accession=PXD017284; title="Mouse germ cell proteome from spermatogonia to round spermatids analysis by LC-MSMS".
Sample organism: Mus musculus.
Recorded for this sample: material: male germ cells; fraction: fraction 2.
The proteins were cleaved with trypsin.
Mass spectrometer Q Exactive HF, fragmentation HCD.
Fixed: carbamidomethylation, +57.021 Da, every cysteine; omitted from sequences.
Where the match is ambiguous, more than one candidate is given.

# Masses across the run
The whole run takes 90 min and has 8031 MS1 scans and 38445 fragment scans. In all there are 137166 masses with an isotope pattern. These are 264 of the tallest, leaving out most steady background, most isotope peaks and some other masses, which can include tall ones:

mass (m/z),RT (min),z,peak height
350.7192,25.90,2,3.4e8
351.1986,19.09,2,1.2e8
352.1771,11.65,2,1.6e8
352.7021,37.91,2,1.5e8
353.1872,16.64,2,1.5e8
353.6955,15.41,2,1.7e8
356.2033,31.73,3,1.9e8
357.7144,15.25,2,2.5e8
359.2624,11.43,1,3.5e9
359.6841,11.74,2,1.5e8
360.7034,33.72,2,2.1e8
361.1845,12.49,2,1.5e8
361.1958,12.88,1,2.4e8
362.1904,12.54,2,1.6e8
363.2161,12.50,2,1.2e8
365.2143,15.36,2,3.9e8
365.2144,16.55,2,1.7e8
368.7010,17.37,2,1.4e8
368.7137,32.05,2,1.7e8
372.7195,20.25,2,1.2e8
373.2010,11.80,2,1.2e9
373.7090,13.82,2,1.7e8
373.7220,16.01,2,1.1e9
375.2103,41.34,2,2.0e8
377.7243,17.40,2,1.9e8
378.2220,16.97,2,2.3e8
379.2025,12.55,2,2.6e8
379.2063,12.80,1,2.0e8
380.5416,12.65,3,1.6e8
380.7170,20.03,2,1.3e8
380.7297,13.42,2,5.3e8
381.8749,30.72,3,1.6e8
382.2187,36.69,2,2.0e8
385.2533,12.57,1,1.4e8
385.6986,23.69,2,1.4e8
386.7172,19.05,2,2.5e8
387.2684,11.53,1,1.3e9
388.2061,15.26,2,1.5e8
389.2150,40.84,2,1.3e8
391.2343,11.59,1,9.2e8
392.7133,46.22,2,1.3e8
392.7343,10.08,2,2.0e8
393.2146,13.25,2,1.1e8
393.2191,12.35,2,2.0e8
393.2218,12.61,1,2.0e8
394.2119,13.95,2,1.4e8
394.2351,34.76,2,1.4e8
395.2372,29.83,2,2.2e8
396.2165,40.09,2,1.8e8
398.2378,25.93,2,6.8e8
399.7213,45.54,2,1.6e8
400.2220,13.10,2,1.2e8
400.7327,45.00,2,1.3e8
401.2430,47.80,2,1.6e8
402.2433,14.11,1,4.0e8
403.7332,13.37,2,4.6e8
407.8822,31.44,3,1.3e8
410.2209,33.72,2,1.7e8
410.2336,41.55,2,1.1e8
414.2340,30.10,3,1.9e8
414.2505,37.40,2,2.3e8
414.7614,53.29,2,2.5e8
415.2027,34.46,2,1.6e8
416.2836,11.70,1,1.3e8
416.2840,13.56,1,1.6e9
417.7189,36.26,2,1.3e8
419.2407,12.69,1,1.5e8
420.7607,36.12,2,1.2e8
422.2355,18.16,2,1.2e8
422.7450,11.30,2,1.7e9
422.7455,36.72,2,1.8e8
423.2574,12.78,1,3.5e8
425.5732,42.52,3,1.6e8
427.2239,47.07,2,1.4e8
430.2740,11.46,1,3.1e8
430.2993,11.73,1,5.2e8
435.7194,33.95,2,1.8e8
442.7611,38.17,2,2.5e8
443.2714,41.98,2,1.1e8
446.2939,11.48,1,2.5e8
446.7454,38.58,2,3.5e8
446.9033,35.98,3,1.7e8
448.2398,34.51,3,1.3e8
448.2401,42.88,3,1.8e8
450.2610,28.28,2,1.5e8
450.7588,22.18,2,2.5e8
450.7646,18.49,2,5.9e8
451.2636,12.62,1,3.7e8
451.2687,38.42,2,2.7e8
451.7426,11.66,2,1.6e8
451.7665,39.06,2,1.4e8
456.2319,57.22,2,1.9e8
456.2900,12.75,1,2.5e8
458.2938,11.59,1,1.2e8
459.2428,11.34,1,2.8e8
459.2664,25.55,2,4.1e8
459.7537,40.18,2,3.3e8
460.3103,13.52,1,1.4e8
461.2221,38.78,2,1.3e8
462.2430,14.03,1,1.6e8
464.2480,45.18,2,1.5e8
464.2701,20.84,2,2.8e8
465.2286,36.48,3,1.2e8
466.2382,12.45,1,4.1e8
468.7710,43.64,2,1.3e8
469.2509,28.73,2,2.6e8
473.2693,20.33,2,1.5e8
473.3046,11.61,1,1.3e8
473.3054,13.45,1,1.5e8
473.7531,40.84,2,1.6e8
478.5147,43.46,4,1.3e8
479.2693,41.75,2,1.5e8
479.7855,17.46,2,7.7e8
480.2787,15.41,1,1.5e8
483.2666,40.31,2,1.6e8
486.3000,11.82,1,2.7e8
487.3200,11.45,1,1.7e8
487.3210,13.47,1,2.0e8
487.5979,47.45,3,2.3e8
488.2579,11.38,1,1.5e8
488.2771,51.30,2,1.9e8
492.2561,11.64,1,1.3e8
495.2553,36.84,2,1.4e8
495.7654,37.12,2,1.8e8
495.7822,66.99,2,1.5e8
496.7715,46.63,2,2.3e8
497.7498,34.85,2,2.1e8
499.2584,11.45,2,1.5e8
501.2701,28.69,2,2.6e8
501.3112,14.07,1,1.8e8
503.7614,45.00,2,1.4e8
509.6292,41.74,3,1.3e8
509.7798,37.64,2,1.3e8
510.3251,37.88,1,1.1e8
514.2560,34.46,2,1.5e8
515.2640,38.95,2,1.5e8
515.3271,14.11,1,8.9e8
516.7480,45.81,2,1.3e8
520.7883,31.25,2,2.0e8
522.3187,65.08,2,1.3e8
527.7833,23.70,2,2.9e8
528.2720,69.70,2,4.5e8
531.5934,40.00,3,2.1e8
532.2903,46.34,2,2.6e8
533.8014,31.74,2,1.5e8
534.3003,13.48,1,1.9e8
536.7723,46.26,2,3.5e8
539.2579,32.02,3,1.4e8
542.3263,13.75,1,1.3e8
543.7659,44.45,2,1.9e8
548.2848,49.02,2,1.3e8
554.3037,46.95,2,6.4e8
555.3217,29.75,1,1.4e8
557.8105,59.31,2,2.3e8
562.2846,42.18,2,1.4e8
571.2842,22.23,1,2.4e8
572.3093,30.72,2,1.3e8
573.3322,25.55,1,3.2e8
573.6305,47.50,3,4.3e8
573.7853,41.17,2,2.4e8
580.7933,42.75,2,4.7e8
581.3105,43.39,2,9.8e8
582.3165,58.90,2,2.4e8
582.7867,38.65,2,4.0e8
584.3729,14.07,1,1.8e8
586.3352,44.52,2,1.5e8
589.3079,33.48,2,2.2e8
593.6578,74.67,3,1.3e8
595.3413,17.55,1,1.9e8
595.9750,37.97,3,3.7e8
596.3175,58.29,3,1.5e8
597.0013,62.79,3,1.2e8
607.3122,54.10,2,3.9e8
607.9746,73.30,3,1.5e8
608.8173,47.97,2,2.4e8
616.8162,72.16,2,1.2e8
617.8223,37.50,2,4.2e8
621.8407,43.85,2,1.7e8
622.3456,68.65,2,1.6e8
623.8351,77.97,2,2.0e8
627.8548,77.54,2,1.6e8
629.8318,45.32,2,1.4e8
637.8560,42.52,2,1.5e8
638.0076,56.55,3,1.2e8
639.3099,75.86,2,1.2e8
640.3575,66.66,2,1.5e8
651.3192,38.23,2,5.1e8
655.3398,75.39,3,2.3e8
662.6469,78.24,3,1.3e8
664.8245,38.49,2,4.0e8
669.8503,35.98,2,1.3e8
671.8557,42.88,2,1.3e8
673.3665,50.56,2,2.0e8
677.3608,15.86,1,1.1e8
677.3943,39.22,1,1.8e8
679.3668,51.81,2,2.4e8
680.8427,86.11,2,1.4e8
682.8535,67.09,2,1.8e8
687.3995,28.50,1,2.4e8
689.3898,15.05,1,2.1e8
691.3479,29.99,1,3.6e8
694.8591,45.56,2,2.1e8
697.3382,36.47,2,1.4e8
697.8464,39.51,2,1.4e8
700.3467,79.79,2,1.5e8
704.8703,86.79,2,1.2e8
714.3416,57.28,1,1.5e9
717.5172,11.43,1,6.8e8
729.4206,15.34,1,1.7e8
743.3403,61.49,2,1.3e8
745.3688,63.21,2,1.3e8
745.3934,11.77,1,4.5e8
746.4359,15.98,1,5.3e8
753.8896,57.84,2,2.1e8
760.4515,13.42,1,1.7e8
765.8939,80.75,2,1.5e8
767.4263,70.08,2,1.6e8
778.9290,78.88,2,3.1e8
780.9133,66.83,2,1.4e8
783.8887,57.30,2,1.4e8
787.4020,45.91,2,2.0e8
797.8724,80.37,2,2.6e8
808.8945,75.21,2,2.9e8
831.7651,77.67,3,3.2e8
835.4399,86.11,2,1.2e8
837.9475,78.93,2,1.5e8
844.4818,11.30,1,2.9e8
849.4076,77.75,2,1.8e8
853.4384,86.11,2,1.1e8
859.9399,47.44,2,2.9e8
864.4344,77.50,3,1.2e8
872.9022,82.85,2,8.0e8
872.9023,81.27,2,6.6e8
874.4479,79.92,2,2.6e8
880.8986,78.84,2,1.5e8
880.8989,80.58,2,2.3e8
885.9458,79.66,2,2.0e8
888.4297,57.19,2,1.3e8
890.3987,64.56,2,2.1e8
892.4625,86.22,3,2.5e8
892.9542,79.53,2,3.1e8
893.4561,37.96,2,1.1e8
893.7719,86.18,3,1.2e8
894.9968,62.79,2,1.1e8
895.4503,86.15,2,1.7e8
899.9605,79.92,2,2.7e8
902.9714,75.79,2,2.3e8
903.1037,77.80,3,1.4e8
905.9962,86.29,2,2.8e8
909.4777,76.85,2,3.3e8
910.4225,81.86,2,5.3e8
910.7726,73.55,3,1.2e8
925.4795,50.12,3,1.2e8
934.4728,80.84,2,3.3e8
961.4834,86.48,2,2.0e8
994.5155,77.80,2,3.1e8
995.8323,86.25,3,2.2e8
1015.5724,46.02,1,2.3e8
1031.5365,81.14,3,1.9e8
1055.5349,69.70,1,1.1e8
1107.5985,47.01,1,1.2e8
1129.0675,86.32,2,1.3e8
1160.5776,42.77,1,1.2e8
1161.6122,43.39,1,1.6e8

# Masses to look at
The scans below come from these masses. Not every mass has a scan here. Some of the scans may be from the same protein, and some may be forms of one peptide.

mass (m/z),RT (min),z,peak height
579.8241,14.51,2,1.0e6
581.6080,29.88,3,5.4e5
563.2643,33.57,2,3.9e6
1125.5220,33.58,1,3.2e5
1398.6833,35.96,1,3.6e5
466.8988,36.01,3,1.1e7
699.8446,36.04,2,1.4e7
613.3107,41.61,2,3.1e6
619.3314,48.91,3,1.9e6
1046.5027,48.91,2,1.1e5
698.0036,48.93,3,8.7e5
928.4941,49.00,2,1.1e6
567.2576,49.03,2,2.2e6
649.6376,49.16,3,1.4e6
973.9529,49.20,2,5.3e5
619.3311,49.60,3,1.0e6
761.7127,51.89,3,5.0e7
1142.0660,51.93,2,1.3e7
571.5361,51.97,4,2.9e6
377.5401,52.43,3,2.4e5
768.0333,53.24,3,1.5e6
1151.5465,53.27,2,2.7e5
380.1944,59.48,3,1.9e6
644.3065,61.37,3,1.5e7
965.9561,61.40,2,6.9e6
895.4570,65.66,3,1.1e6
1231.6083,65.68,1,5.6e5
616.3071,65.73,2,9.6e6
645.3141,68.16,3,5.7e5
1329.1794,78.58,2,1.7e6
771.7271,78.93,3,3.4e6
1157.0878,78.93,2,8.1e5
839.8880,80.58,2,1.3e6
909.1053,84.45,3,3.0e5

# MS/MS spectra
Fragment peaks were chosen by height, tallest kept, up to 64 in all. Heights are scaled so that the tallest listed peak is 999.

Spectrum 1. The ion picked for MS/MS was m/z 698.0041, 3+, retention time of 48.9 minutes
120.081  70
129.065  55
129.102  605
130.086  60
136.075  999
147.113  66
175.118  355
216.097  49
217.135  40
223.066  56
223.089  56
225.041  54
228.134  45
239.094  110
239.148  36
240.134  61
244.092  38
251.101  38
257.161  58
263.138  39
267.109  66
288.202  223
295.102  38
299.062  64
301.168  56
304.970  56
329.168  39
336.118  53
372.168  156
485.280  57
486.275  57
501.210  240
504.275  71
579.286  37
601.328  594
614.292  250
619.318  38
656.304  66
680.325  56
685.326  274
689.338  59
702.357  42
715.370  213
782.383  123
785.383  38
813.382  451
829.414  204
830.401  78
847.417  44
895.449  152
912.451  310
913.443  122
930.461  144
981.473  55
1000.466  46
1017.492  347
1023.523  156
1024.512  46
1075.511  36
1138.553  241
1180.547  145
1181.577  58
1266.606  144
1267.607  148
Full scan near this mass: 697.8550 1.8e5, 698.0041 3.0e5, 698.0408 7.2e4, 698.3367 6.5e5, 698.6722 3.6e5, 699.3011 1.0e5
Interpreted peaks: 175.118 (y1 +R); 288.202 (y2 +L); 504.275 (y4 +SE); 601.328 (y5 +P); 301.168 (y5(2+)); 715.370 (y6 +N); 829.414 (y7 +N); 930.461 (y8 +T); 1017.492 (y9 +S); 1180.547 (y10 +Y); 372.168 (b3 +AYH); 501.210 (b4 +E); 614.292 (b5 +L); 685.326 (b6 +A); 813.382 (b7 +Q); 912.451 (b8 +V); 1075.511 (b9 +Y); 913.443 (y8-NH3); 1000.466 (y9-NH3); 680.325 (b12-H2O(2+)); 216.097 (internal-TN); 228.134 (internal-QV); 251.101 (internal-YS); 263.138 (internal-VY); 267.109 (internal-HE); 136.075 (imm Y)
Candidates:
- AYHELAQVYSTNNPSELR (0.99)
From: COP9 signalosome complex subunit 3 (Cops3, O88543)

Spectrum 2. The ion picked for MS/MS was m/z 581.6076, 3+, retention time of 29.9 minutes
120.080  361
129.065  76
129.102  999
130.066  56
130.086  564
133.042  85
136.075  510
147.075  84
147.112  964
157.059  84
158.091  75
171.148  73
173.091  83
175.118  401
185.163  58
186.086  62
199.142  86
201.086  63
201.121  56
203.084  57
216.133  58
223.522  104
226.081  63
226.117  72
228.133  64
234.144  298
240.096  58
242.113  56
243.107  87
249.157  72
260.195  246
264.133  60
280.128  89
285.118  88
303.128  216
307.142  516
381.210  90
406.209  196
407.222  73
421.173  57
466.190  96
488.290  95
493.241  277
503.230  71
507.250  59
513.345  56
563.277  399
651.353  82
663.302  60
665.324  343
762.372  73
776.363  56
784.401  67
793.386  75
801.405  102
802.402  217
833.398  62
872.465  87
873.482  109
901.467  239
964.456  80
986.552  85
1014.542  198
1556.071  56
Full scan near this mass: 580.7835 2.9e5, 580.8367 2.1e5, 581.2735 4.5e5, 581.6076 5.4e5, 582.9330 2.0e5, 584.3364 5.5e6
Interpreted peaks: 147.112 (y1 +K); 307.142 (y2 +C); 406.209 (y3 +V); 493.241 (y4 +S); 665.324 (y6 +TA); 793.386 (y7 +Q); 303.128 (b3 +SSQ); 466.190 (b4 +Y); 129.102 (y1-H2O); 130.086 (y1-NH3); 776.363 (y7-NH3); 157.059 (b2-H2O); 285.118 (b3-H2O); 147.075 (a2); 133.042 (imm C(cam)); 136.075 (imm Y)
Candidates:
- SSQYLNQQQTASVCK with an M+1 precursor (0.98)
From: Poly(ADP-ribose) glycohydrolase (Parg, O88622)

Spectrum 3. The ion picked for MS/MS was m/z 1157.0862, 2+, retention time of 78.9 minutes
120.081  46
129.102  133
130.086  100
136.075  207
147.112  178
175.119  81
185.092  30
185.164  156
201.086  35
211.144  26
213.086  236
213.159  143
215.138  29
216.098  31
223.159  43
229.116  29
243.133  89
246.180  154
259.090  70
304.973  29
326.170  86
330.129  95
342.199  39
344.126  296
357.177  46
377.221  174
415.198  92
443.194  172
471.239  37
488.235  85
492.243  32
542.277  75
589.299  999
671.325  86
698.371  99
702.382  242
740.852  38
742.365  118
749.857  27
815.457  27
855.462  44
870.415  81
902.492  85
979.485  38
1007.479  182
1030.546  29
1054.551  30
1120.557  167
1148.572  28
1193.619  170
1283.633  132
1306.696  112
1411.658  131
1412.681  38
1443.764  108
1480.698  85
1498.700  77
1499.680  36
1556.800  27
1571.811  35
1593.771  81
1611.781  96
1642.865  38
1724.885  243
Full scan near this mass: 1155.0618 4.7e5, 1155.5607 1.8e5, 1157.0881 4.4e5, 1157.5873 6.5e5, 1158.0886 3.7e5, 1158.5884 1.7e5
Interpreted peaks: 147.112 (y1 +K); 246.180 (y2 +V); 377.221 (y3 +M); 492.243 (y4 +D); 589.299 (y5 +P); 702.382 (y6 +L); 815.457 (y7 +I); 902.492 (y8 +S); 1030.546 (y9 +Q); 1193.619 (y10 +Y); 1306.696 (y11 +L); 1443.764 (y12 +H); 1571.811 (y13 +Q); 1642.865 (y14 +A); 213.159 (b2 +VL); 342.199 (b3 +E); 471.239 (b4 +E); 542.277 (b5 +A); 671.325 (b6 +E); 742.365 (b7 +A); 870.415 (b8 +Q); 1007.479 (b9 +H); 1120.557 (b10 +L); 1283.633 (b11 +Y); 1411.658 (b12 +Q); 1498.700 (b13 +S); 749.857 (b13(2+)); 1611.781 (b14 +I); 1724.885 (b15 +L); 129.102 (y1-H2O); 130.086 (y1-NH3); 1480.698 (b13-H2O); 740.852 (b13-H2O(2+)); 1593.771 (b14-H2O); 185.164 (a2); 1148.572 (precursor-NH3(2+)); 185.092 (internal-PD-CO); 201.086 (internal-EA); 211.144 (internal-LP); 213.086 (internal-PD); 215.138 (internal-LE-CO); 216.098 (internal-QS); 243.133 (internal-LE); 259.090 (internal-EE); 326.170 (internal-LPD); 330.129 (internal-EEA); 344.126 (internal-PDM); 443.194 (internal-PDMV); 136.075 (imm Y)
Candidates:
- VLEEAEAQHLYQSILPDMVK (0.99)
From: Poly(ADP-ribose) glycohydrolase (Parg, O88622)

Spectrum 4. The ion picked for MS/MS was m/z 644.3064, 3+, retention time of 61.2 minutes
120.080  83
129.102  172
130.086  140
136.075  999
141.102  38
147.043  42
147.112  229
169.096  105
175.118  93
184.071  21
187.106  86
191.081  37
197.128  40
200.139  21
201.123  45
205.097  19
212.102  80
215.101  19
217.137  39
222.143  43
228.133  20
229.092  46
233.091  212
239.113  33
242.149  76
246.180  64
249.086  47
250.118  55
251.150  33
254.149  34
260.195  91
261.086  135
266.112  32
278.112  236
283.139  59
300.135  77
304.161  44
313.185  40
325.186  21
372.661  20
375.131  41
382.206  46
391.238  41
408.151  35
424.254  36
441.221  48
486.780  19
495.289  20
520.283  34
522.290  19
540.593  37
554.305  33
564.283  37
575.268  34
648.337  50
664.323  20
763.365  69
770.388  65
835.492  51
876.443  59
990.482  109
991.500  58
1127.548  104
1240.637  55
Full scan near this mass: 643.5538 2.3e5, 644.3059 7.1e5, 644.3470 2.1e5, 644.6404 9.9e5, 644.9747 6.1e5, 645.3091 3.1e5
Interpreted peaks: 147.112 (y1 +K); 260.195 (y2 +L); 391.238 (y3 +M); 520.283 (y4 +E); 648.337 (y5 +Q); 763.365 (y6 +D); 876.443 (y7 +I); 990.482 (y8 +N); 1127.548 (y9 +H); 564.283 (y9(2+)); 1240.637 (y10 +L); 770.388 (y13(2+) +PAM); 278.112 (b2 +YN); 129.102 (y1-H2O); 130.086 (y1-NH3); 261.086 (b2-NH3); 375.131 (b3-NH3); 250.118 (a2); 141.102 (internal-PA-CO); 169.096 (internal-PA); 200.139 (internal-NI-CO); 212.102 (internal-NP); 228.133 (internal-NI); 229.092 (internal-NN); 251.150 (internal-LH); 283.139 (internal-NPA); 300.135 (internal-PAM); 664.323 (internal-PAMLHN); 136.075 (imm Y)
Candidates:
- YNNPAMLHNIDQEMLK (0.99)
From: COP9 signalosome complex subunit 3 (Cops3, O88543)

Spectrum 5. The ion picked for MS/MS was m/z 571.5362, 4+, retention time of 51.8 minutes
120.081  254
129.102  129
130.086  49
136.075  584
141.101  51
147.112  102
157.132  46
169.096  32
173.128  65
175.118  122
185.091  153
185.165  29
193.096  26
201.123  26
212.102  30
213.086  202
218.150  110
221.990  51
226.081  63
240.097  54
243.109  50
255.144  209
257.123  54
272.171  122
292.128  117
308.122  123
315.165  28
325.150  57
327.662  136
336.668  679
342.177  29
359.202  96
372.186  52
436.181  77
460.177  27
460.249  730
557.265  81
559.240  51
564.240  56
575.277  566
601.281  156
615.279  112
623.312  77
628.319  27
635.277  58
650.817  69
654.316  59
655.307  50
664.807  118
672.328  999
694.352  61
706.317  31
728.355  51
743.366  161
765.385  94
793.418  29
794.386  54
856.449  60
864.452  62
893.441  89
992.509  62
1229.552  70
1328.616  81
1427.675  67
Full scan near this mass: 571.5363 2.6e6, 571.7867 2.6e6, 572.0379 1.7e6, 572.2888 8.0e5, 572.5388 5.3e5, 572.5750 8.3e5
Interpreted peaks: 175.118 (y1 +R); 272.171 (y2 +P); 359.202 (y3 +S); 460.249 (y4 +T); 575.277 (y5 +D); 672.328 (y6 +P); 336.668 (y6(2+)); 743.366 (y7 +A); 372.186 (y7(2+)); 856.449 (y8 +I); 308.122 (b3 +SGY); 436.181 (b4 +Q); 564.240 (b5 +Q); 635.277 (b6 +A); 706.317 (b7 +A); 1229.552 (b12); 615.279 (b12(2+)); 1328.616 (b13 +V); 664.807 (b13(2+)); 1427.675 (b14 +V); 255.144 (y2-NH3); 342.177 (y3-NH3); 557.265 (y5-H2O); 654.316 (y6-H2O); 655.307 (y6-NH3); 327.662 (y6-H2O(2+)); 141.101 (internal-AP-CO); 169.096 (internal-AP); 185.091 (internal-SP); 213.086 (internal-PD); 257.123 (internal-QQ); 292.128 (internal-YQ); 136.075 (imm Y)
Candidates:
- SGYQQAASEHGLVVIAPDTSPR (0.99)
From: S-formylglutathione hydrolase (Esd, Q9R0P3)

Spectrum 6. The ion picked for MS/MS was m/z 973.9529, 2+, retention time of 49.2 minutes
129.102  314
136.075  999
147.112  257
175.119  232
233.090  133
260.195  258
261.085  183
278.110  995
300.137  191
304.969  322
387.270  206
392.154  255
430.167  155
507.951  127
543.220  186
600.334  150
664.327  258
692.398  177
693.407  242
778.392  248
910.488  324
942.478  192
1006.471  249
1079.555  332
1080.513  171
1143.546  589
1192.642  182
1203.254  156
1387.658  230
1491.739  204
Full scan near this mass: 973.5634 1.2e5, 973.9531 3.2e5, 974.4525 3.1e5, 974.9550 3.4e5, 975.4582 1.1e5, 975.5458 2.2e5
Against scan 4, this peptide measures about 15.99 Da heavier. Recurring here: that scan's b2, y1 and y2. Moved by the same mass, divided by the ion's charge: scan 4's y5 to 664.327, y8 to 1006.471, y9 to 1143.546, y13(2+) to 778.392.
Interpreted peaks: 147.112 (y1 +K); 260.195 (y2 +L); 664.327 (y5 +QEM[+15.9949]); 1006.471 (y8 +NID); 1143.546 (y9 +H); 1387.658 (y11 +ML); 778.392 (y13(2+) +PA); 278.110 (b2 +YN); 392.154 (b3 +N); 129.102 (y1-H2O); 600.334 (y5-CH4SO); 942.478 (y8-CH4SO); 261.085 (b2-NH3); 543.220 (b5-NH3); 300.137 (internal-PAM); 136.075 (imm Y)
Candidates:
- YNNPAMLHNIDQEM[+15.9949]LK (0.99)
From: COP9 signalosome complex subunit 3 (Cops3, O88543)

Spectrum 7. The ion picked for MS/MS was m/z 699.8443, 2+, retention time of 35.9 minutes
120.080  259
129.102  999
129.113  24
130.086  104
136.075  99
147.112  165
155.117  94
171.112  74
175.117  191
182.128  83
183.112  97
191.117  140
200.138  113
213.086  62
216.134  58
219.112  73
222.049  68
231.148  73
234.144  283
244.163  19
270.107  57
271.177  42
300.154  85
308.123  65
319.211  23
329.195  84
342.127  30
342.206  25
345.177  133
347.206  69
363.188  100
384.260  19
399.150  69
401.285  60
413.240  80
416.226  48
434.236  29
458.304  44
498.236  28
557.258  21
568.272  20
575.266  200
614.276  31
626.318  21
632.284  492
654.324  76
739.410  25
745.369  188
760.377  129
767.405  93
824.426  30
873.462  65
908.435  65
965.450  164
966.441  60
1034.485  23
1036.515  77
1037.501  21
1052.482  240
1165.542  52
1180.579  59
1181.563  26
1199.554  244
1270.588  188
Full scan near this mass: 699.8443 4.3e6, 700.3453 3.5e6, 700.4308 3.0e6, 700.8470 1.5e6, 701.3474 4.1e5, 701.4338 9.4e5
Interpreted peaks: 147.112 (y1 +K); 234.144 (y2 +S); 363.188 (y3 +E); 575.266 (y5 +PD); 632.284 (y6 +G); 745.369 (y7 +L); 908.435 (y8 +Y); 965.450 (y9 +G); 1052.482 (y10 +S); 1199.554 (y11 +F); 1270.588 (y12 +A); 200.138 (b2 +KA); 347.206 (b3 +F); 434.236 (b4 +S); 654.324 (b6 +GY); 767.405 (b7 +L); 824.426 (b8 +G); 1036.515 (b10 +PD); 1165.542 (b11 +E); 129.102 (y1-H2O); 130.086 (y1-NH3); 216.134 (y2-H2O); 345.177 (y3-H2O); 557.258 (y5-H2O); 614.276 (y6-H2O); 1034.485 (y10-H2O); 182.128 (b2-H2O); 183.112 (b2-NH3); 329.195 (b3-H2O); 416.226 (b4-H2O); 319.211 (a3); 739.410 (a7); 171.112 (internal-LG); 191.117 (internal-AF-CO); 213.086 (internal-PD); 219.112 (internal-AF); 270.107 (internal-GPD); 308.123 (internal-SGY); 342.127 (internal-PDE); 399.150 (internal-GPDE); 120.080 (imm F); 136.075 (imm Y)
Candidates:
- KAFSGYLGPDESK (0.99)
From: S-formylglutathione hydrolase (Esd, Q9R0P3)

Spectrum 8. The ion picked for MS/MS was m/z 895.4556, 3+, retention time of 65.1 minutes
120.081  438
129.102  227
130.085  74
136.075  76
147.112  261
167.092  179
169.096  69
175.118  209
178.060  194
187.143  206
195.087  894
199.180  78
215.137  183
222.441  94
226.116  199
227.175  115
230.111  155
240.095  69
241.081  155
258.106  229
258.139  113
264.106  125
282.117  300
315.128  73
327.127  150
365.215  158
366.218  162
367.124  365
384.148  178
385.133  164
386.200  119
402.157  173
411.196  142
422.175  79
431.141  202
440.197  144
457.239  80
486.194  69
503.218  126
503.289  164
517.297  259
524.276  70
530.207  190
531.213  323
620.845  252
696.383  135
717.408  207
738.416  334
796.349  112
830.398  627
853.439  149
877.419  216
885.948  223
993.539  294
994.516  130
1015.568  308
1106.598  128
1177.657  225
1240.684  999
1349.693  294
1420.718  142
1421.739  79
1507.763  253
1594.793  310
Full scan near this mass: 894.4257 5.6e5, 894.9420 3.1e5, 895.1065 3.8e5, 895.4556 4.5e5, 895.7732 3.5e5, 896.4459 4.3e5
Interpreted peaks: 147.112 (y1 +K); 457.239 (y8(2+)); 1420.718 (b15); 885.948 (b18(2+) +HRG); 129.102 (y1-H2O); 130.085 (y1-NH3); 877.419 (b9-H2O); 120.081 (imm F)
Candidates:
- VPPSSPACVSGRAGPHRGNATSFVFK with an M+1 precursor (0.60)
From: Poly(ADP-ribose) glycohydrolase (Parg, O88622), if the peptide is right

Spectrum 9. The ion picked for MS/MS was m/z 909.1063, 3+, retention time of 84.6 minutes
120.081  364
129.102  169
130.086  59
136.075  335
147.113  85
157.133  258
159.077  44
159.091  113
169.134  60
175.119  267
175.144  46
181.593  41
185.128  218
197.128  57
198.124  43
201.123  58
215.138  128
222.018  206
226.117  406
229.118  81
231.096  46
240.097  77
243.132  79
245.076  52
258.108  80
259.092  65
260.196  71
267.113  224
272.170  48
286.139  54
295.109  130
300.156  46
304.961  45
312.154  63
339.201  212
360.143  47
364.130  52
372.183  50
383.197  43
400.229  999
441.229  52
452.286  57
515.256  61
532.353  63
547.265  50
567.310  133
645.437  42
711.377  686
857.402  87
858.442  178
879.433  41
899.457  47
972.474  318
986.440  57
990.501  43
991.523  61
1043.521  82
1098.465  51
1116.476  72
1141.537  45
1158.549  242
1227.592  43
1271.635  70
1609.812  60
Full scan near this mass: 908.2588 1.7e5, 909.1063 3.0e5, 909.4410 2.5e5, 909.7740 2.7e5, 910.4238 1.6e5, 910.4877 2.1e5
Interpreted peaks: 175.119 (y1 +R); 400.229 (y3 +PQ); 515.256 (y4 +D); 711.377 (y6 +PV); 858.442 (y7 +F); 972.474 (y8 +N); 1043.521 (y9 +A); 1158.549 (y10 +N[+0.9840]); 1271.635 (y11 +I); 1609.812 (y14 +PQL); 295.109 (b2 +MY); 1116.476 (b9); 383.197 (y3-NH3); 1141.537 (y10-NH3); 364.130 (b3-H2O); 1098.465 (b9-H2O); 267.113 (a2); 169.134 (internal-PV-CO); 197.128 (internal-PV); 198.124 (internal-PQ-CO); 201.123 (internal-VT); 215.138 (internal-EL-CO); 226.117 (internal-PQ); 229.118 (internal-IN[+0.9840]); 231.096 (internal-TE); 243.132 (internal-EL); 259.092 (internal-EE); 300.156 (internal-IN[+0.9840]A); 312.154 (internal-PVD); 339.201 (internal-LPQ); 452.286 (internal-LPQL); 567.310 (internal-PQLIN[+0.9840]); 120.081 (imm F); 136.075 (imm Y)
Candidates:
- MYSYVTEELPQLIN[+0.9840]ANFPVDPQR (0.99)
From: S-formylglutathione hydrolase (Esd, Q9R0P3)

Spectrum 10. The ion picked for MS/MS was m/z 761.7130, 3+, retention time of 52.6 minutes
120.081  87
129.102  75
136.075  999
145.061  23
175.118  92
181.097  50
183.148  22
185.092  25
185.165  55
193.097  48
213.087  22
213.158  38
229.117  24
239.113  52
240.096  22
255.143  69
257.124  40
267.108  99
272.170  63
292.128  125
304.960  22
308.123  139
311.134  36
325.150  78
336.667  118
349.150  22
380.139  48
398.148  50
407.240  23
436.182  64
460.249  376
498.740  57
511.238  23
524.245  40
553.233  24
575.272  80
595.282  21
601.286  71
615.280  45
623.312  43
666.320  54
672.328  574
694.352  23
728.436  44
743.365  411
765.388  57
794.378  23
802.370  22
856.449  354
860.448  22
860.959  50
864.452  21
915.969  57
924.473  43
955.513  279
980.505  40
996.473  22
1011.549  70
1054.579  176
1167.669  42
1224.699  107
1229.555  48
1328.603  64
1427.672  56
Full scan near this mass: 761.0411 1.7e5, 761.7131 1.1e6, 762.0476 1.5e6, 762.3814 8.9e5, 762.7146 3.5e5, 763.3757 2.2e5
The same neutral mass as scan 5, at another charge. Shared peaks include scan 5's y1, y2, y4, y5, y6, y6(2+), y7 and y8.
Interpreted peaks: 175.118 (y1 +R); 272.170 (y2 +P); 460.249 (y4 +TS); 575.272 (y5 +D); 672.328 (y6 +P); 336.667 (y6(2+)); 743.365 (y7 +A); 856.449 (y8 +I); 955.513 (y9 +V); 1054.579 (y10 +V); 1167.669 (y11 +L); 1224.699 (y12 +G); 860.448 (y17(2+)); 924.473 (y18(2+) +Q); 145.061 (b2 +SG); 308.123 (b3 +Y); 436.182 (b4 +Q); 1229.555 (b12); 615.280 (b12(2+)); 1328.603 (b13 +V); 1427.672 (b14 +V); 255.143 (y2-NH3); 915.969 (y18-NH3(2+)); 185.092 (internal-SP); 185.165 (internal-LV-CO); 213.087 (internal-PD); 213.158 (internal-LV); 239.113 (internal-EH-CO); 257.124 (internal-QQ); 267.108 (internal-EH); 292.128 (internal-YQ); 349.150 (internal-GYQ); 407.240 (internal-HGLV); 136.075 (imm Y)
Candidates:
- SGYQQAASEHGLVVIAPDTSPR (0.99)
From: S-formylglutathione hydrolase (Esd, Q9R0P3)

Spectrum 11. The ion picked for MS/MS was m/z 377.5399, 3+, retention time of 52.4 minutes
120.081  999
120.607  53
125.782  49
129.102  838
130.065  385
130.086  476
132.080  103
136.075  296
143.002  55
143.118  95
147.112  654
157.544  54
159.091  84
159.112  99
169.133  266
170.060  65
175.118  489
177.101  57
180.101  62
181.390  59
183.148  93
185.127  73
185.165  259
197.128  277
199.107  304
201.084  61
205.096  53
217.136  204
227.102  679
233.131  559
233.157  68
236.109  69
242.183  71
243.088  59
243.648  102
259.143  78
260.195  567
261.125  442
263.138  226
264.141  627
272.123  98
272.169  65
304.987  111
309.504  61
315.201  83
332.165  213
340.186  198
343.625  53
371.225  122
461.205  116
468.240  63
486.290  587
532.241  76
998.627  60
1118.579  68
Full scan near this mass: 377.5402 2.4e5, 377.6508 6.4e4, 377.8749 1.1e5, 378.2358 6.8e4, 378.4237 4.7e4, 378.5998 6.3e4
Interpreted peaks: 147.112 (y1 +K); 260.195 (y2 +L); 486.290 (y4 +PE); 243.648 (y4(2+)); 261.125 (b2 +M[+15.9949]I); 332.165 (b3 +A); 461.205 (b4 +E); 532.241 (b5 +A); 129.102 (y1-H2O); 130.086 (y1-NH3); 242.183 (y2-H2O); 371.225 (y3-H2O); 197.128 (b2-CH4SO); 468.240 (b5-CH4SO); 233.131 (a2); 272.123 (internal-AEA); 340.186 (internal-IPE)
Candidates:
- M[+15.9949]IAEAIPELK (0.99)
From: Malate dehydrogenase, mitochondrial (Mdh2, P08249)

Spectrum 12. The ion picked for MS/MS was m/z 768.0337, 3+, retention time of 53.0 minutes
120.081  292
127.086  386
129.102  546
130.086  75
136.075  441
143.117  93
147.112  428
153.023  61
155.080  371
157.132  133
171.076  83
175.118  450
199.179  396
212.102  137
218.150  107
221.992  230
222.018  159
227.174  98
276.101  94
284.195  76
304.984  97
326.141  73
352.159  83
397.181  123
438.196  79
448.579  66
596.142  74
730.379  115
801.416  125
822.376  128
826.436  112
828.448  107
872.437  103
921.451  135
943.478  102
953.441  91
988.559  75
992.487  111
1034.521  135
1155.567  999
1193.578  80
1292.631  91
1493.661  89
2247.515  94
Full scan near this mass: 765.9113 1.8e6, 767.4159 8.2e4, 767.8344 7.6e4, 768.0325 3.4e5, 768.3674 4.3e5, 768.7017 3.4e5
Interpreted peaks: 175.118 (y1 +R); 730.379 (y8); 801.416 (y9 +A); 1155.567 (y13); 1292.631 (y14 +H); 155.080 (b2 +GP); 212.102 (b3 +G); 326.141 (b5 +GG); 397.181 (b6 +A); 822.376 (b20(2+)); 127.086 (a2)
Candidates:
- GPGGGAGGTGPLMHPDAAAAAAAAAER (0.90)
From: POU domain, class 3, transcription factor 1 (Pou3f1, P21952)

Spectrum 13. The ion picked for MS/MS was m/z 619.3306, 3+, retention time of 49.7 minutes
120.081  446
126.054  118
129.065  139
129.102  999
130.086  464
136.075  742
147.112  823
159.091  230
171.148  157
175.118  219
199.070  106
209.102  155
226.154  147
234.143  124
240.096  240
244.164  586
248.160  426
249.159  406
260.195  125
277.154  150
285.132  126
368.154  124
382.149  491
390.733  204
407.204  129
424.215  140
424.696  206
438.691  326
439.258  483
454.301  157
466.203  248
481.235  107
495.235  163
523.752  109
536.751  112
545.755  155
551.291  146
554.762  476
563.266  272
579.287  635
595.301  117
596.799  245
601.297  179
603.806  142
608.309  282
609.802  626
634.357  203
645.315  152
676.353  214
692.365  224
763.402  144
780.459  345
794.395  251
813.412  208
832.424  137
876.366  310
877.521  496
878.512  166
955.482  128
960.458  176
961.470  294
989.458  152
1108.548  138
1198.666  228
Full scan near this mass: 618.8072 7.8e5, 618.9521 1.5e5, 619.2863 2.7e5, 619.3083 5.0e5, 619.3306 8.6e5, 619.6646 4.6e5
Interpreted peaks: 147.112 (y1 +K); 244.164 (y2 +P); 454.301 (y4 +PL); 780.459 (y8); 390.733 (y8(2+)); 439.258 (y9(2+) +P); 209.102 (b2 +HA); 466.203 (b4 +EQ); 579.287 (b5 +L); 692.365 (b6 +L); 763.402 (b7 +A); 129.102 (y1-H2O); 130.086 (y1-NH3); 226.154 (y2-H2O); 832.424 (b8-H2O); 961.470 (b9-H2O); 481.235 (b9-H2O(2+)); 551.291 (a5); 424.215 (internal-PPAGT)
Candidates:
- HAEQLLASEPPAGTPLPK (0.99)
From: Poly(ADP-ribose) glycohydrolase (Parg, O88622)

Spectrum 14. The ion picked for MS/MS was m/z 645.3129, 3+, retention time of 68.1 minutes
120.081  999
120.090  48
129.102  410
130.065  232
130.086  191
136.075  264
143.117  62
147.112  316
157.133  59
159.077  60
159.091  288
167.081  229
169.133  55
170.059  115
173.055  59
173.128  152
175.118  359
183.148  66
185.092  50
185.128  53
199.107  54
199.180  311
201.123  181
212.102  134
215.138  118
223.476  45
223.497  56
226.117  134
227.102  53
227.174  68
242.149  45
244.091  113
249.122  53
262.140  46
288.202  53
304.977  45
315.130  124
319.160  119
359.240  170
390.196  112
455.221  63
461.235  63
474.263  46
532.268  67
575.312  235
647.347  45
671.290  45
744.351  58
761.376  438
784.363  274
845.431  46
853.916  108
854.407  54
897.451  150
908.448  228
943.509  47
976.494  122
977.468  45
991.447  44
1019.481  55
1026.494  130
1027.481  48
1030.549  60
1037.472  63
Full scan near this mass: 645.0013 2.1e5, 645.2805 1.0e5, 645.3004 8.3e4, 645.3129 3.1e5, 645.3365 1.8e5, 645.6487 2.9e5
Interpreted peaks: 175.118 (y1 +R); 288.202 (y2 +L); 359.240 (y3 +A); 474.263 (y4 +D); 575.312 (y5 +T); 761.376 (y7 +N[+0.9840]A); 908.448 (y8 +F); 1037.472 (y9 +E); 242.149 (b2 +IQ); 784.363 (b8); 897.451 (b9 +I); 1026.494 (b10 +E); 744.351 (y7-NH3); 1019.481 (y9-H2O); 120.081 (imm F)
Candidates:
- IQHGSGFGIEFN[+0.9840]ATDALR (0.90)
From: TIP41-like protein (Tiprl, Q8BH58)

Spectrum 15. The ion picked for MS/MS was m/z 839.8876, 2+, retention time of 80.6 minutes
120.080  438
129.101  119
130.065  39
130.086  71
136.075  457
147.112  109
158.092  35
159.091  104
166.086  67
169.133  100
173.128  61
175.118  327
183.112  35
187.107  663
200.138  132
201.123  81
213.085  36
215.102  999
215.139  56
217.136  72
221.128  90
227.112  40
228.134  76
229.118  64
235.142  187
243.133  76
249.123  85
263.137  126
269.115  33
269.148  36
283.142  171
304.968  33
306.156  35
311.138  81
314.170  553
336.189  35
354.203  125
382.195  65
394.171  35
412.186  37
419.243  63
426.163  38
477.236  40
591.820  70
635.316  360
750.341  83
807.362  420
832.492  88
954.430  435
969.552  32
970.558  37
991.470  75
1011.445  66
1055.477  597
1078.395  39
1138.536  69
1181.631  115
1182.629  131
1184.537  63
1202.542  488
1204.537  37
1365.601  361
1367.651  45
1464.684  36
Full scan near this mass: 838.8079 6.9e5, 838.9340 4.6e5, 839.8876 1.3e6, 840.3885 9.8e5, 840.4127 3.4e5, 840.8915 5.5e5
Interpreted peaks: 175.118 (y1 +R); 306.156 (y2 +M); 419.243 (y3 +L); 635.316 (y5 +SE); 750.341 (y6 +D); 807.362 (y7 +G); 954.430 (y8 +F); 1055.477 (y9 +T); 1202.542 (y10 +F); 1365.601 (y11 +Y); 1464.684 (y12 +V); 215.102 (b2 +DV); 314.170 (b3 +V); 477.236 (b4 +Y); 158.092 (y1-NH3); 1184.537 (y10-H2O); 187.107 (a2); 215.139 (internal-EL-CO); 221.128 (internal-FT-CO); 235.142 (internal-VY-CO); 243.133 (internal-EL); 249.123 (internal-FT); 263.137 (internal-VY); 283.142 (internal-YF-CO); 311.138 (internal-YF); 394.171 (internal-YFT-H2O); 412.186 (internal-YFT); 120.080 (imm F); 136.075 (imm Y)
Candidates:
- DVVYFTFGDSELMR (0.99)
From: Poly(ADP-ribose) glycohydrolase (Parg, O88622)

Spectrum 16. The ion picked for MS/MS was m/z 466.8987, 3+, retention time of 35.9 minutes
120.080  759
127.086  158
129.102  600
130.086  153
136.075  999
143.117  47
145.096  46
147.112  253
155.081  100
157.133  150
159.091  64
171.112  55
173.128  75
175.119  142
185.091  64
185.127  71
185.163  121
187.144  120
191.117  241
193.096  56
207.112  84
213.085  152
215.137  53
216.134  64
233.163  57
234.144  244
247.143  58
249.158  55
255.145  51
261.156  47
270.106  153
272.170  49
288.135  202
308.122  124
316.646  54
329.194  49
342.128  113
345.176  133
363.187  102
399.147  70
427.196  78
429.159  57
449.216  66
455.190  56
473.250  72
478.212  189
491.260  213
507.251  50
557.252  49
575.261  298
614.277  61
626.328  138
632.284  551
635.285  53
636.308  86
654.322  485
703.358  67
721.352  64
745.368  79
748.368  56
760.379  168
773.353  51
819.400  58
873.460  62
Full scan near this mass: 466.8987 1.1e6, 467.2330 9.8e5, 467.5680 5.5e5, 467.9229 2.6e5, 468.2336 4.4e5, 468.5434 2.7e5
The same neutral mass as scan 7, in a different charge state and at about the same time. Recurring here: scan 7's b6, y1, y2, y3, y5, y6 and y7.
Interpreted peaks: 147.112 (y1 +K); 234.144 (y2 +S); 363.187 (y3 +E); 478.212 (y4 +D); 575.261 (y5 +P); 288.135 (y5(2+)); 632.284 (y6 +G); 316.646 (y6(2+)); 745.368 (y7 +L); 491.260 (b5); 654.322 (b6 +Y); 129.102 (y1-H2O); 130.086 (y1-NH3); 216.134 (y2-H2O); 345.176 (y3-H2O); 557.252 (y5-H2O); 614.277 (y6-H2O); 329.194 (b3-H2O); 473.250 (b5-H2O); 636.308 (b6-H2O); 626.328 (a6); 127.086 (internal-GP-CO); 143.117 (internal-LG-CO); 155.081 (internal-GP); 171.112 (internal-LG); 185.091 (internal-PD-CO); 213.085 (internal-PD); 270.106 (internal-GPD); 308.122 (internal-SGY); 342.128 (internal-PDE); 399.147 (internal-GPDE); 429.159 (internal-PDES); 455.190 (internal-FSGY); 120.080 (imm F); 136.075 (imm Y)
Candidates:
- KAFSGYLGPDESK (0.99)
From: S-formylglutathione hydrolase (Esd, Q9R0P3)

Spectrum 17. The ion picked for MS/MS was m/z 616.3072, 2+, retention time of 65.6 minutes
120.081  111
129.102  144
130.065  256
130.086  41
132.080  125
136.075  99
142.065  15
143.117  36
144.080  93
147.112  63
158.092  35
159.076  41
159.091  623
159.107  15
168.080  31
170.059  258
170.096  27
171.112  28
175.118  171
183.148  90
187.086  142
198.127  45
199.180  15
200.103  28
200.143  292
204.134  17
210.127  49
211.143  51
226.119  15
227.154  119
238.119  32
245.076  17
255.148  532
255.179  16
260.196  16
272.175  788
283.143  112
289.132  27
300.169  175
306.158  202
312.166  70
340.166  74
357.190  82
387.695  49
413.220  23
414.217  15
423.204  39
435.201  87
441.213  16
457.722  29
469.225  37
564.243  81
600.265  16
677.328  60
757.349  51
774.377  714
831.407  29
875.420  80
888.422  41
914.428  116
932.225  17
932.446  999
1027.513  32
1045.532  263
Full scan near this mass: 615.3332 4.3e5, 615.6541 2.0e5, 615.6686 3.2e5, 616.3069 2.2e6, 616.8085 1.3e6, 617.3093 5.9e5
Interpreted peaks: 175.118 (y1 +R); 306.158 (y2 +M); 435.201 (y3 +E); 564.243 (y4 +E); 677.328 (y5 +I); 774.377 (y6 +P); 387.695 (y6(2+)); 875.420 (y7 +T); 932.446 (y8 +G); 1045.532 (y9 +L); 300.169 (b2 +WL); 357.190 (b3 +G); 158.092 (y1-NH3); 289.132 (y2-NH3); 757.349 (y6-NH3); 914.428 (y8-H2O); 457.722 (y8-H2O(2+)); 1027.513 (y9-H2O); 272.175 (a2); 143.117 (internal-LG-CO); 159.076 (internal-GT); 171.112 (internal-LG); 183.148 (internal-PI-CO); 211.143 (internal-PI); 469.225 (internal-PIEE); 600.265 (internal-PIEEM); 159.091 (imm W)
Candidates:
- WLGTPIEEMR (0.99)
From: Poly(ADP-ribose) glycohydrolase (Parg, O88622)

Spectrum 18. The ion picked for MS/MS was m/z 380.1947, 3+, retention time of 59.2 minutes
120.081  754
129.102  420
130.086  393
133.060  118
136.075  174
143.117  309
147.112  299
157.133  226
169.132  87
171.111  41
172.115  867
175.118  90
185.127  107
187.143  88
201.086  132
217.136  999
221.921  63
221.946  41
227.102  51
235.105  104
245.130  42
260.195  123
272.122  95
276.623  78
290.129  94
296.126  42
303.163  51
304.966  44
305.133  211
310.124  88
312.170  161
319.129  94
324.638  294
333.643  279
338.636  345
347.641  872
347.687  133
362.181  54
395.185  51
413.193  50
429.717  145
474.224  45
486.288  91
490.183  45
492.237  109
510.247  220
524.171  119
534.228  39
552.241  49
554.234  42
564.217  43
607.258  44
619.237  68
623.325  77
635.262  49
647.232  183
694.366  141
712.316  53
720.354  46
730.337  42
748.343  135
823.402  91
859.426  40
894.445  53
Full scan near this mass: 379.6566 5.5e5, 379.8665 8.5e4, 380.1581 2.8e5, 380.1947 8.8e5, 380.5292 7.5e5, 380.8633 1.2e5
Interpreted peaks: 147.112 (y1 +K); 260.195 (y2 +L); 413.193 (y3 +E[+23.9581]); 510.247 (y4 +P); 623.325 (y5 +I); 312.170 (y5(2+)); 694.366 (y6 +A); 347.687 (y6(2+)); 823.402 (y7 +E); 894.445 (y8 +A); 245.130 (b2 +MI); 129.102 (y1-H2O); 130.086 (y1-NH3); 395.185 (y3-H2O); 492.237 (y4-H2O); 303.163 (y5-H2O(2+)); 217.136 (a2); 272.122 (internal-AEA)
Candidates:
- MIAEAIPELK plus an aluminium ion in place of three protons (+23.958 Da), site not determined (0.90)
From: Malate dehydrogenase, mitochondrial (Mdh2, P08249)

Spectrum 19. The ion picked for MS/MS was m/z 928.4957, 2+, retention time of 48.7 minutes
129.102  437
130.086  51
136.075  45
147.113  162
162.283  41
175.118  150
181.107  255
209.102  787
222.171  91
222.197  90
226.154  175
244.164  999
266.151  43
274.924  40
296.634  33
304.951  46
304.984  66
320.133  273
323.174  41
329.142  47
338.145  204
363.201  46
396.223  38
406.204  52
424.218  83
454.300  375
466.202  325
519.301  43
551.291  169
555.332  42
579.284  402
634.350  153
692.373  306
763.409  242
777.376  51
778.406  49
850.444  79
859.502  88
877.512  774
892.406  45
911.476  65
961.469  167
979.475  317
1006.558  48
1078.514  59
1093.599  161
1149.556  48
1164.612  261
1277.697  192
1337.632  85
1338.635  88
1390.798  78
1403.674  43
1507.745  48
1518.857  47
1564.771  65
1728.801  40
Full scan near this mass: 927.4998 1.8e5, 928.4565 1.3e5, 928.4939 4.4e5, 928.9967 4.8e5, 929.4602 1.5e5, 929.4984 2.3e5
The same neutral mass as scan 13, at another charge. Recurring here: that scan's b2, b4, b5, b6, b7, y1, y2 and y4.
Interpreted peaks: 147.113 (y1 +K); 244.164 (y2 +P); 454.300 (y4 +PL); 877.512 (y9); 1006.558 (y10 +E); 1093.599 (y11 +S); 1164.612 (y12 +A); 1277.697 (y13 +L); 1390.798 (y14 +L); 1518.857 (y15 +Q); 209.102 (b2 +HA); 338.145 (b3 +E); 466.202 (b4 +Q); 579.284 (b5 +L); 692.373 (b6 +L); 763.409 (b7 +A); 850.444 (b8 +S); 979.475 (b9 +E); 129.102 (y1-H2O); 130.086 (y1-NH3); 226.154 (y2-H2O); 859.502 (y9-H2O); 320.133 (b3-H2O); 961.469 (b9-H2O); 181.107 (a2); 551.291 (a5); 266.151 (internal-PPA); 329.142 (internal-AEQ); 424.218 (internal-PPAGT)
Candidates:
- HAEQLLASEPPAGTPLPK (0.99)
From: Poly(ADP-ribose) glycohydrolase (Parg, O88622)
Looks chimeric with: KYGGISTASVDFEQPTR [z=2] - 175.118 (y1); 406.204 (b4); 778.406 (b8); 1078.514 (y9); 1149.556 (y10); 1337.632 (y12)

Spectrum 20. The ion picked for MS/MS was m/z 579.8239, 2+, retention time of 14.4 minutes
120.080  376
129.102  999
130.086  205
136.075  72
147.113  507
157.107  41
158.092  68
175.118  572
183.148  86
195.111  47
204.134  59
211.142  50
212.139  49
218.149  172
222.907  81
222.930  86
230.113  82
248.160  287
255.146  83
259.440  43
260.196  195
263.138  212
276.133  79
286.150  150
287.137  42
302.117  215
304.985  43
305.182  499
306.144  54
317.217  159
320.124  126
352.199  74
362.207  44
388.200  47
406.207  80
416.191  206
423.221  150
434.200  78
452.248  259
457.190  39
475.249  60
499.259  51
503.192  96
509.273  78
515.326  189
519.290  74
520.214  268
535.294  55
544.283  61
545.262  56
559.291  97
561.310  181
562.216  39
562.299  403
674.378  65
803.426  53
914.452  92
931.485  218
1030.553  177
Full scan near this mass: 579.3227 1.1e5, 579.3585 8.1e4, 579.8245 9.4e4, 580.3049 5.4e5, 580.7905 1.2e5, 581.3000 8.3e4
Interpreted peaks: 147.113 (y1 +K); 260.196 (y2 +L); 317.217 (y3 +G); 674.378 (y7); 803.426 (y8 +E); 931.485 (y9 +Q); 1030.553 (y10 +V); 129.102 (y1-H2O); 130.086 (y1-NH3); 914.452 (y9-NH3); 211.142 (b2-NH3)
Candidates:
- KVQEAASQGLK (0.99)
From: Raftlin (Rftn1, Q6A0D4)

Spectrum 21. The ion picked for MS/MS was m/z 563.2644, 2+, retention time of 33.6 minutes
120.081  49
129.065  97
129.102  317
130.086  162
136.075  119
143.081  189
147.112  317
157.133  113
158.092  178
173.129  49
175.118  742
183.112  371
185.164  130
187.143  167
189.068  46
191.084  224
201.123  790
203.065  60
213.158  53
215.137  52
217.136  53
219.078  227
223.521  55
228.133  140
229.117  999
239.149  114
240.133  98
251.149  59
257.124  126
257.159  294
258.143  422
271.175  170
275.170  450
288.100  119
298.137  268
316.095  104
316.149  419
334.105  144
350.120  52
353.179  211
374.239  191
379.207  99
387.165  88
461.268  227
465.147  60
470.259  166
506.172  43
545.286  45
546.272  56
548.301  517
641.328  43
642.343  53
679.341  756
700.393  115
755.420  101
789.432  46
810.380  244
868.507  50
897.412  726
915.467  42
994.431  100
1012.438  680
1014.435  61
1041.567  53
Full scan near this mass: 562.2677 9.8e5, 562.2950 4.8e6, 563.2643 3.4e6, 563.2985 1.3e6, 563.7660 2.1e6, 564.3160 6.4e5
Interpreted peaks: 147.112 (y1 +K); 275.170 (y2 +Q); 374.239 (y3 +V); 461.268 (y4 +S); 548.301 (y5 +S); 679.341 (y6 +M); 810.380 (y7 +M); 897.412 (y8 +S); 1012.438 (y9 +D); 229.117 (b2 +ID); 316.149 (b3 +S); 129.102 (y1-H2O); 130.086 (y1-NH3); 257.159 (y2-H2O); 258.143 (y2-NH3); 994.431 (y9-H2O); 298.137 (b3-H2O); 201.123 (a2); 191.084 (internal-SM-CO); 203.065 (internal-DS); 219.078 (internal-SM); 228.133 (internal-VQ); 316.095 (internal-DSM-H2O); 334.105 (internal-DSM); 350.120 (internal-SMM); 465.147 (internal-DSMM)
Candidates:
- IDSMMSSVQK (0.99)
From: Poly(ADP-ribose) glycohydrolase (Parg, O88622)

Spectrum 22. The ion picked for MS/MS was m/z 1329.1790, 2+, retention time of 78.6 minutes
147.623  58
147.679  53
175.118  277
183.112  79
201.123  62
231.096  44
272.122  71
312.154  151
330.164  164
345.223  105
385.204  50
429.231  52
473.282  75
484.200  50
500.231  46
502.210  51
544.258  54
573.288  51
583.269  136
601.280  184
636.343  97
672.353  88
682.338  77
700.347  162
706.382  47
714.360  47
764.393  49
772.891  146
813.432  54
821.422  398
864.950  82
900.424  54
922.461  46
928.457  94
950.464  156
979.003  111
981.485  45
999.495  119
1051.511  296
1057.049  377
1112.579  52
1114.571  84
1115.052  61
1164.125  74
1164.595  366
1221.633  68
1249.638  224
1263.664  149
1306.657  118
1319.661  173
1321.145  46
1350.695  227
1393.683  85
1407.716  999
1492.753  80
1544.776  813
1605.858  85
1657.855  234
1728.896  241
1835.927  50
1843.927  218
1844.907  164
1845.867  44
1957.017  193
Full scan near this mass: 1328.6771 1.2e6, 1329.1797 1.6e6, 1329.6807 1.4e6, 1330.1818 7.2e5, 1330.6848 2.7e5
Interpreted peaks: 175.118 (y1 +R); 345.223 (y3 +AV); 473.282 (y4 +Q); 636.343 (y5 +Y); 821.422 (y7 +GQ); 950.464 (y8 +E); 1051.511 (y9 +T); 1164.595 (y10 +L); 1263.664 (y11 +V); 1350.695 (y12 +S); 1407.716 (y13 +G); 1544.776 (y14 +H); 772.891 (y14(2+)); 1657.855 (y15 +L); 1728.896 (y16 +A); 864.950 (y16(2+)); 1843.927 (y17 +D); 922.461 (y17(2+)); 1957.017 (y18 +L); 979.003 (y18(2+)); 1057.049 (y20(2+) +GV); 1114.571 (y21(2+) +D); 201.123 (b2 +VT); 330.164 (b3 +E); 429.231 (b4 +V); 544.258 (b5 +D); 601.280 (b6 +G); 700.347 (b7 +V); 813.432 (b8 +L); 928.457 (b9 +D); 999.495 (b10 +A); 1112.579 (b11 +L); 1249.638 (b12 +H); 1306.657 (b13 +G); 1393.683 (b14 +S); 1492.753 (b15 +V); 1835.927 (b18 +LTE); 183.112 (b2-H2O); 312.154 (b3-H2O); 583.269 (b6-H2O); 682.338 (b7-H2O); 981.485 (b10-H2O); 573.288 (a6); 672.353 (a7); 1319.661 (precursor-H2O(2+)); 231.096 (internal-TE); 272.122 (internal-VDG); 385.204 (internal-DGVL)
Candidates:
- VTEVDGVLDALHGSVLTEGQYQAVR with an M+1 precursor (0.99)
From: Apoptosis-associated speck-like protein containing a CARD (Pycard, Q9EPB4)

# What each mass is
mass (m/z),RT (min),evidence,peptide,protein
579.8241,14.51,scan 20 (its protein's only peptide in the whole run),KVQEAASQGLK,Rftn1 (rests on one peptide)
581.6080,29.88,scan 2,SSQYLNQQQTASVCK with an M+1 precursor,Parg
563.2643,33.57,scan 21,IDSMMSSVQK,Parg
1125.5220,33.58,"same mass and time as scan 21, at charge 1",IDSMMSSVQK,Parg
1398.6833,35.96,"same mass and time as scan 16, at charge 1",KAFSGYLGPDESK,Esd
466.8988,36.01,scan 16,KAFSGYLGPDESK,Esd
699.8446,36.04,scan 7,KAFSGYLGPDESK,Esd
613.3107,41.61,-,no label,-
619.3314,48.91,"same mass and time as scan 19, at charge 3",HAEQLLASEPPAGTPLPK,Parg
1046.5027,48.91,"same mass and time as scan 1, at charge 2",AYHELAQVYSTNNPSELR,Cops3
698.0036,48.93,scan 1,AYHELAQVYSTNNPSELR,Cops3
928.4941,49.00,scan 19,HAEQLLASEPPAGTPLPK,Parg
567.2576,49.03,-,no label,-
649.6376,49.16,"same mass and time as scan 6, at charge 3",YNNPAMLHNIDQEM[+15.9949]LK,Cops3
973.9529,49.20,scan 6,YNNPAMLHNIDQEM[+15.9949]LK,Cops3
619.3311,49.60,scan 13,HAEQLLASEPPAGTPLPK,Parg
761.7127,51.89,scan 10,SGYQQAASEHGLVVIAPDTSPR,Esd
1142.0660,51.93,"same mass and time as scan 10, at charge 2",SGYQQAASEHGLVVIAPDTSPR,Esd
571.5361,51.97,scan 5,SGYQQAASEHGLVVIAPDTSPR,Esd
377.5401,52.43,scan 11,M[+15.9949]IAEAIPELK,Mdh2
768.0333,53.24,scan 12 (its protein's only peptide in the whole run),GPGGGAGGTGPLMHPDAAAAAAAAAER,Pou3f1 (rests on one peptide)
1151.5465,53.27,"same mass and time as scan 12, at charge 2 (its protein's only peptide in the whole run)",GPGGGAGGTGPLMHPDAAAAAAAAAER,Pou3f1 (rests on one peptide)
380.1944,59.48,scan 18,MIAEAIPELK with an aluminium ion in place of three protons (+23.958 Da) (unlocalised),Mdh2
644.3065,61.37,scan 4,YNNPAMLHNIDQEMLK,Cops3
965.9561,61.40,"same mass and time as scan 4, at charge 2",YNNPAMLHNIDQEMLK,Cops3
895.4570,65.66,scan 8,VPPSSPACVSGRAGPHRGNATSFVFK with an M+1 precursor (uncertain),"Parg, if the peptide is right"
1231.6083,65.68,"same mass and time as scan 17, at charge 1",WLGTPIEEMR,Parg
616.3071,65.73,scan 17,WLGTPIEEMR,Parg
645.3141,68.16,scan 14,IQHGSGFGIEFN[+0.9840]ATDALR,Tiprl
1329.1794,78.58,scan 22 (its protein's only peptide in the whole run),VTEVDGVLDALHGSVLTEGQYQAVR with an M+1 precursor,Pycard (rests on one peptide)
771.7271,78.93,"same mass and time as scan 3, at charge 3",VLEEAEAQHLYQSILPDMVK,Parg
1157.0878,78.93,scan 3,VLEEAEAQHLYQSILPDMVK,Parg
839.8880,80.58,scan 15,DVVYFTFGDSELMR,Parg
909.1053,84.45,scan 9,MYSYVTEELPQLIN[+0.9840]ANFPVDPQR,Esd

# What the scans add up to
- Scans 1, 4 and 6: 2 peptides of COP9 signalosome complex subunit 3 (Cops3, O88543). These scans cover residues 259-276 and 367-382 of its 423 residues.
- Scans 2, 3, 13, 15, 17, 19 and 21: 6 peptides of Poly(ADP-ribose) glycohydrolase (Parg, O88622). These scans cover residues 104-113, 140-154, 161-178, 446-455, 573-592 and 889-902 of its 969 residues. Scan 8 may belong here too.
- Scans 5, 7, 9, 10 and 16: 3 peptides of S-formylglutathione hydrolase (Esd, Q9R0P3). These scans cover residues 65-86, 120-142 and 186-198 of its 282 residues.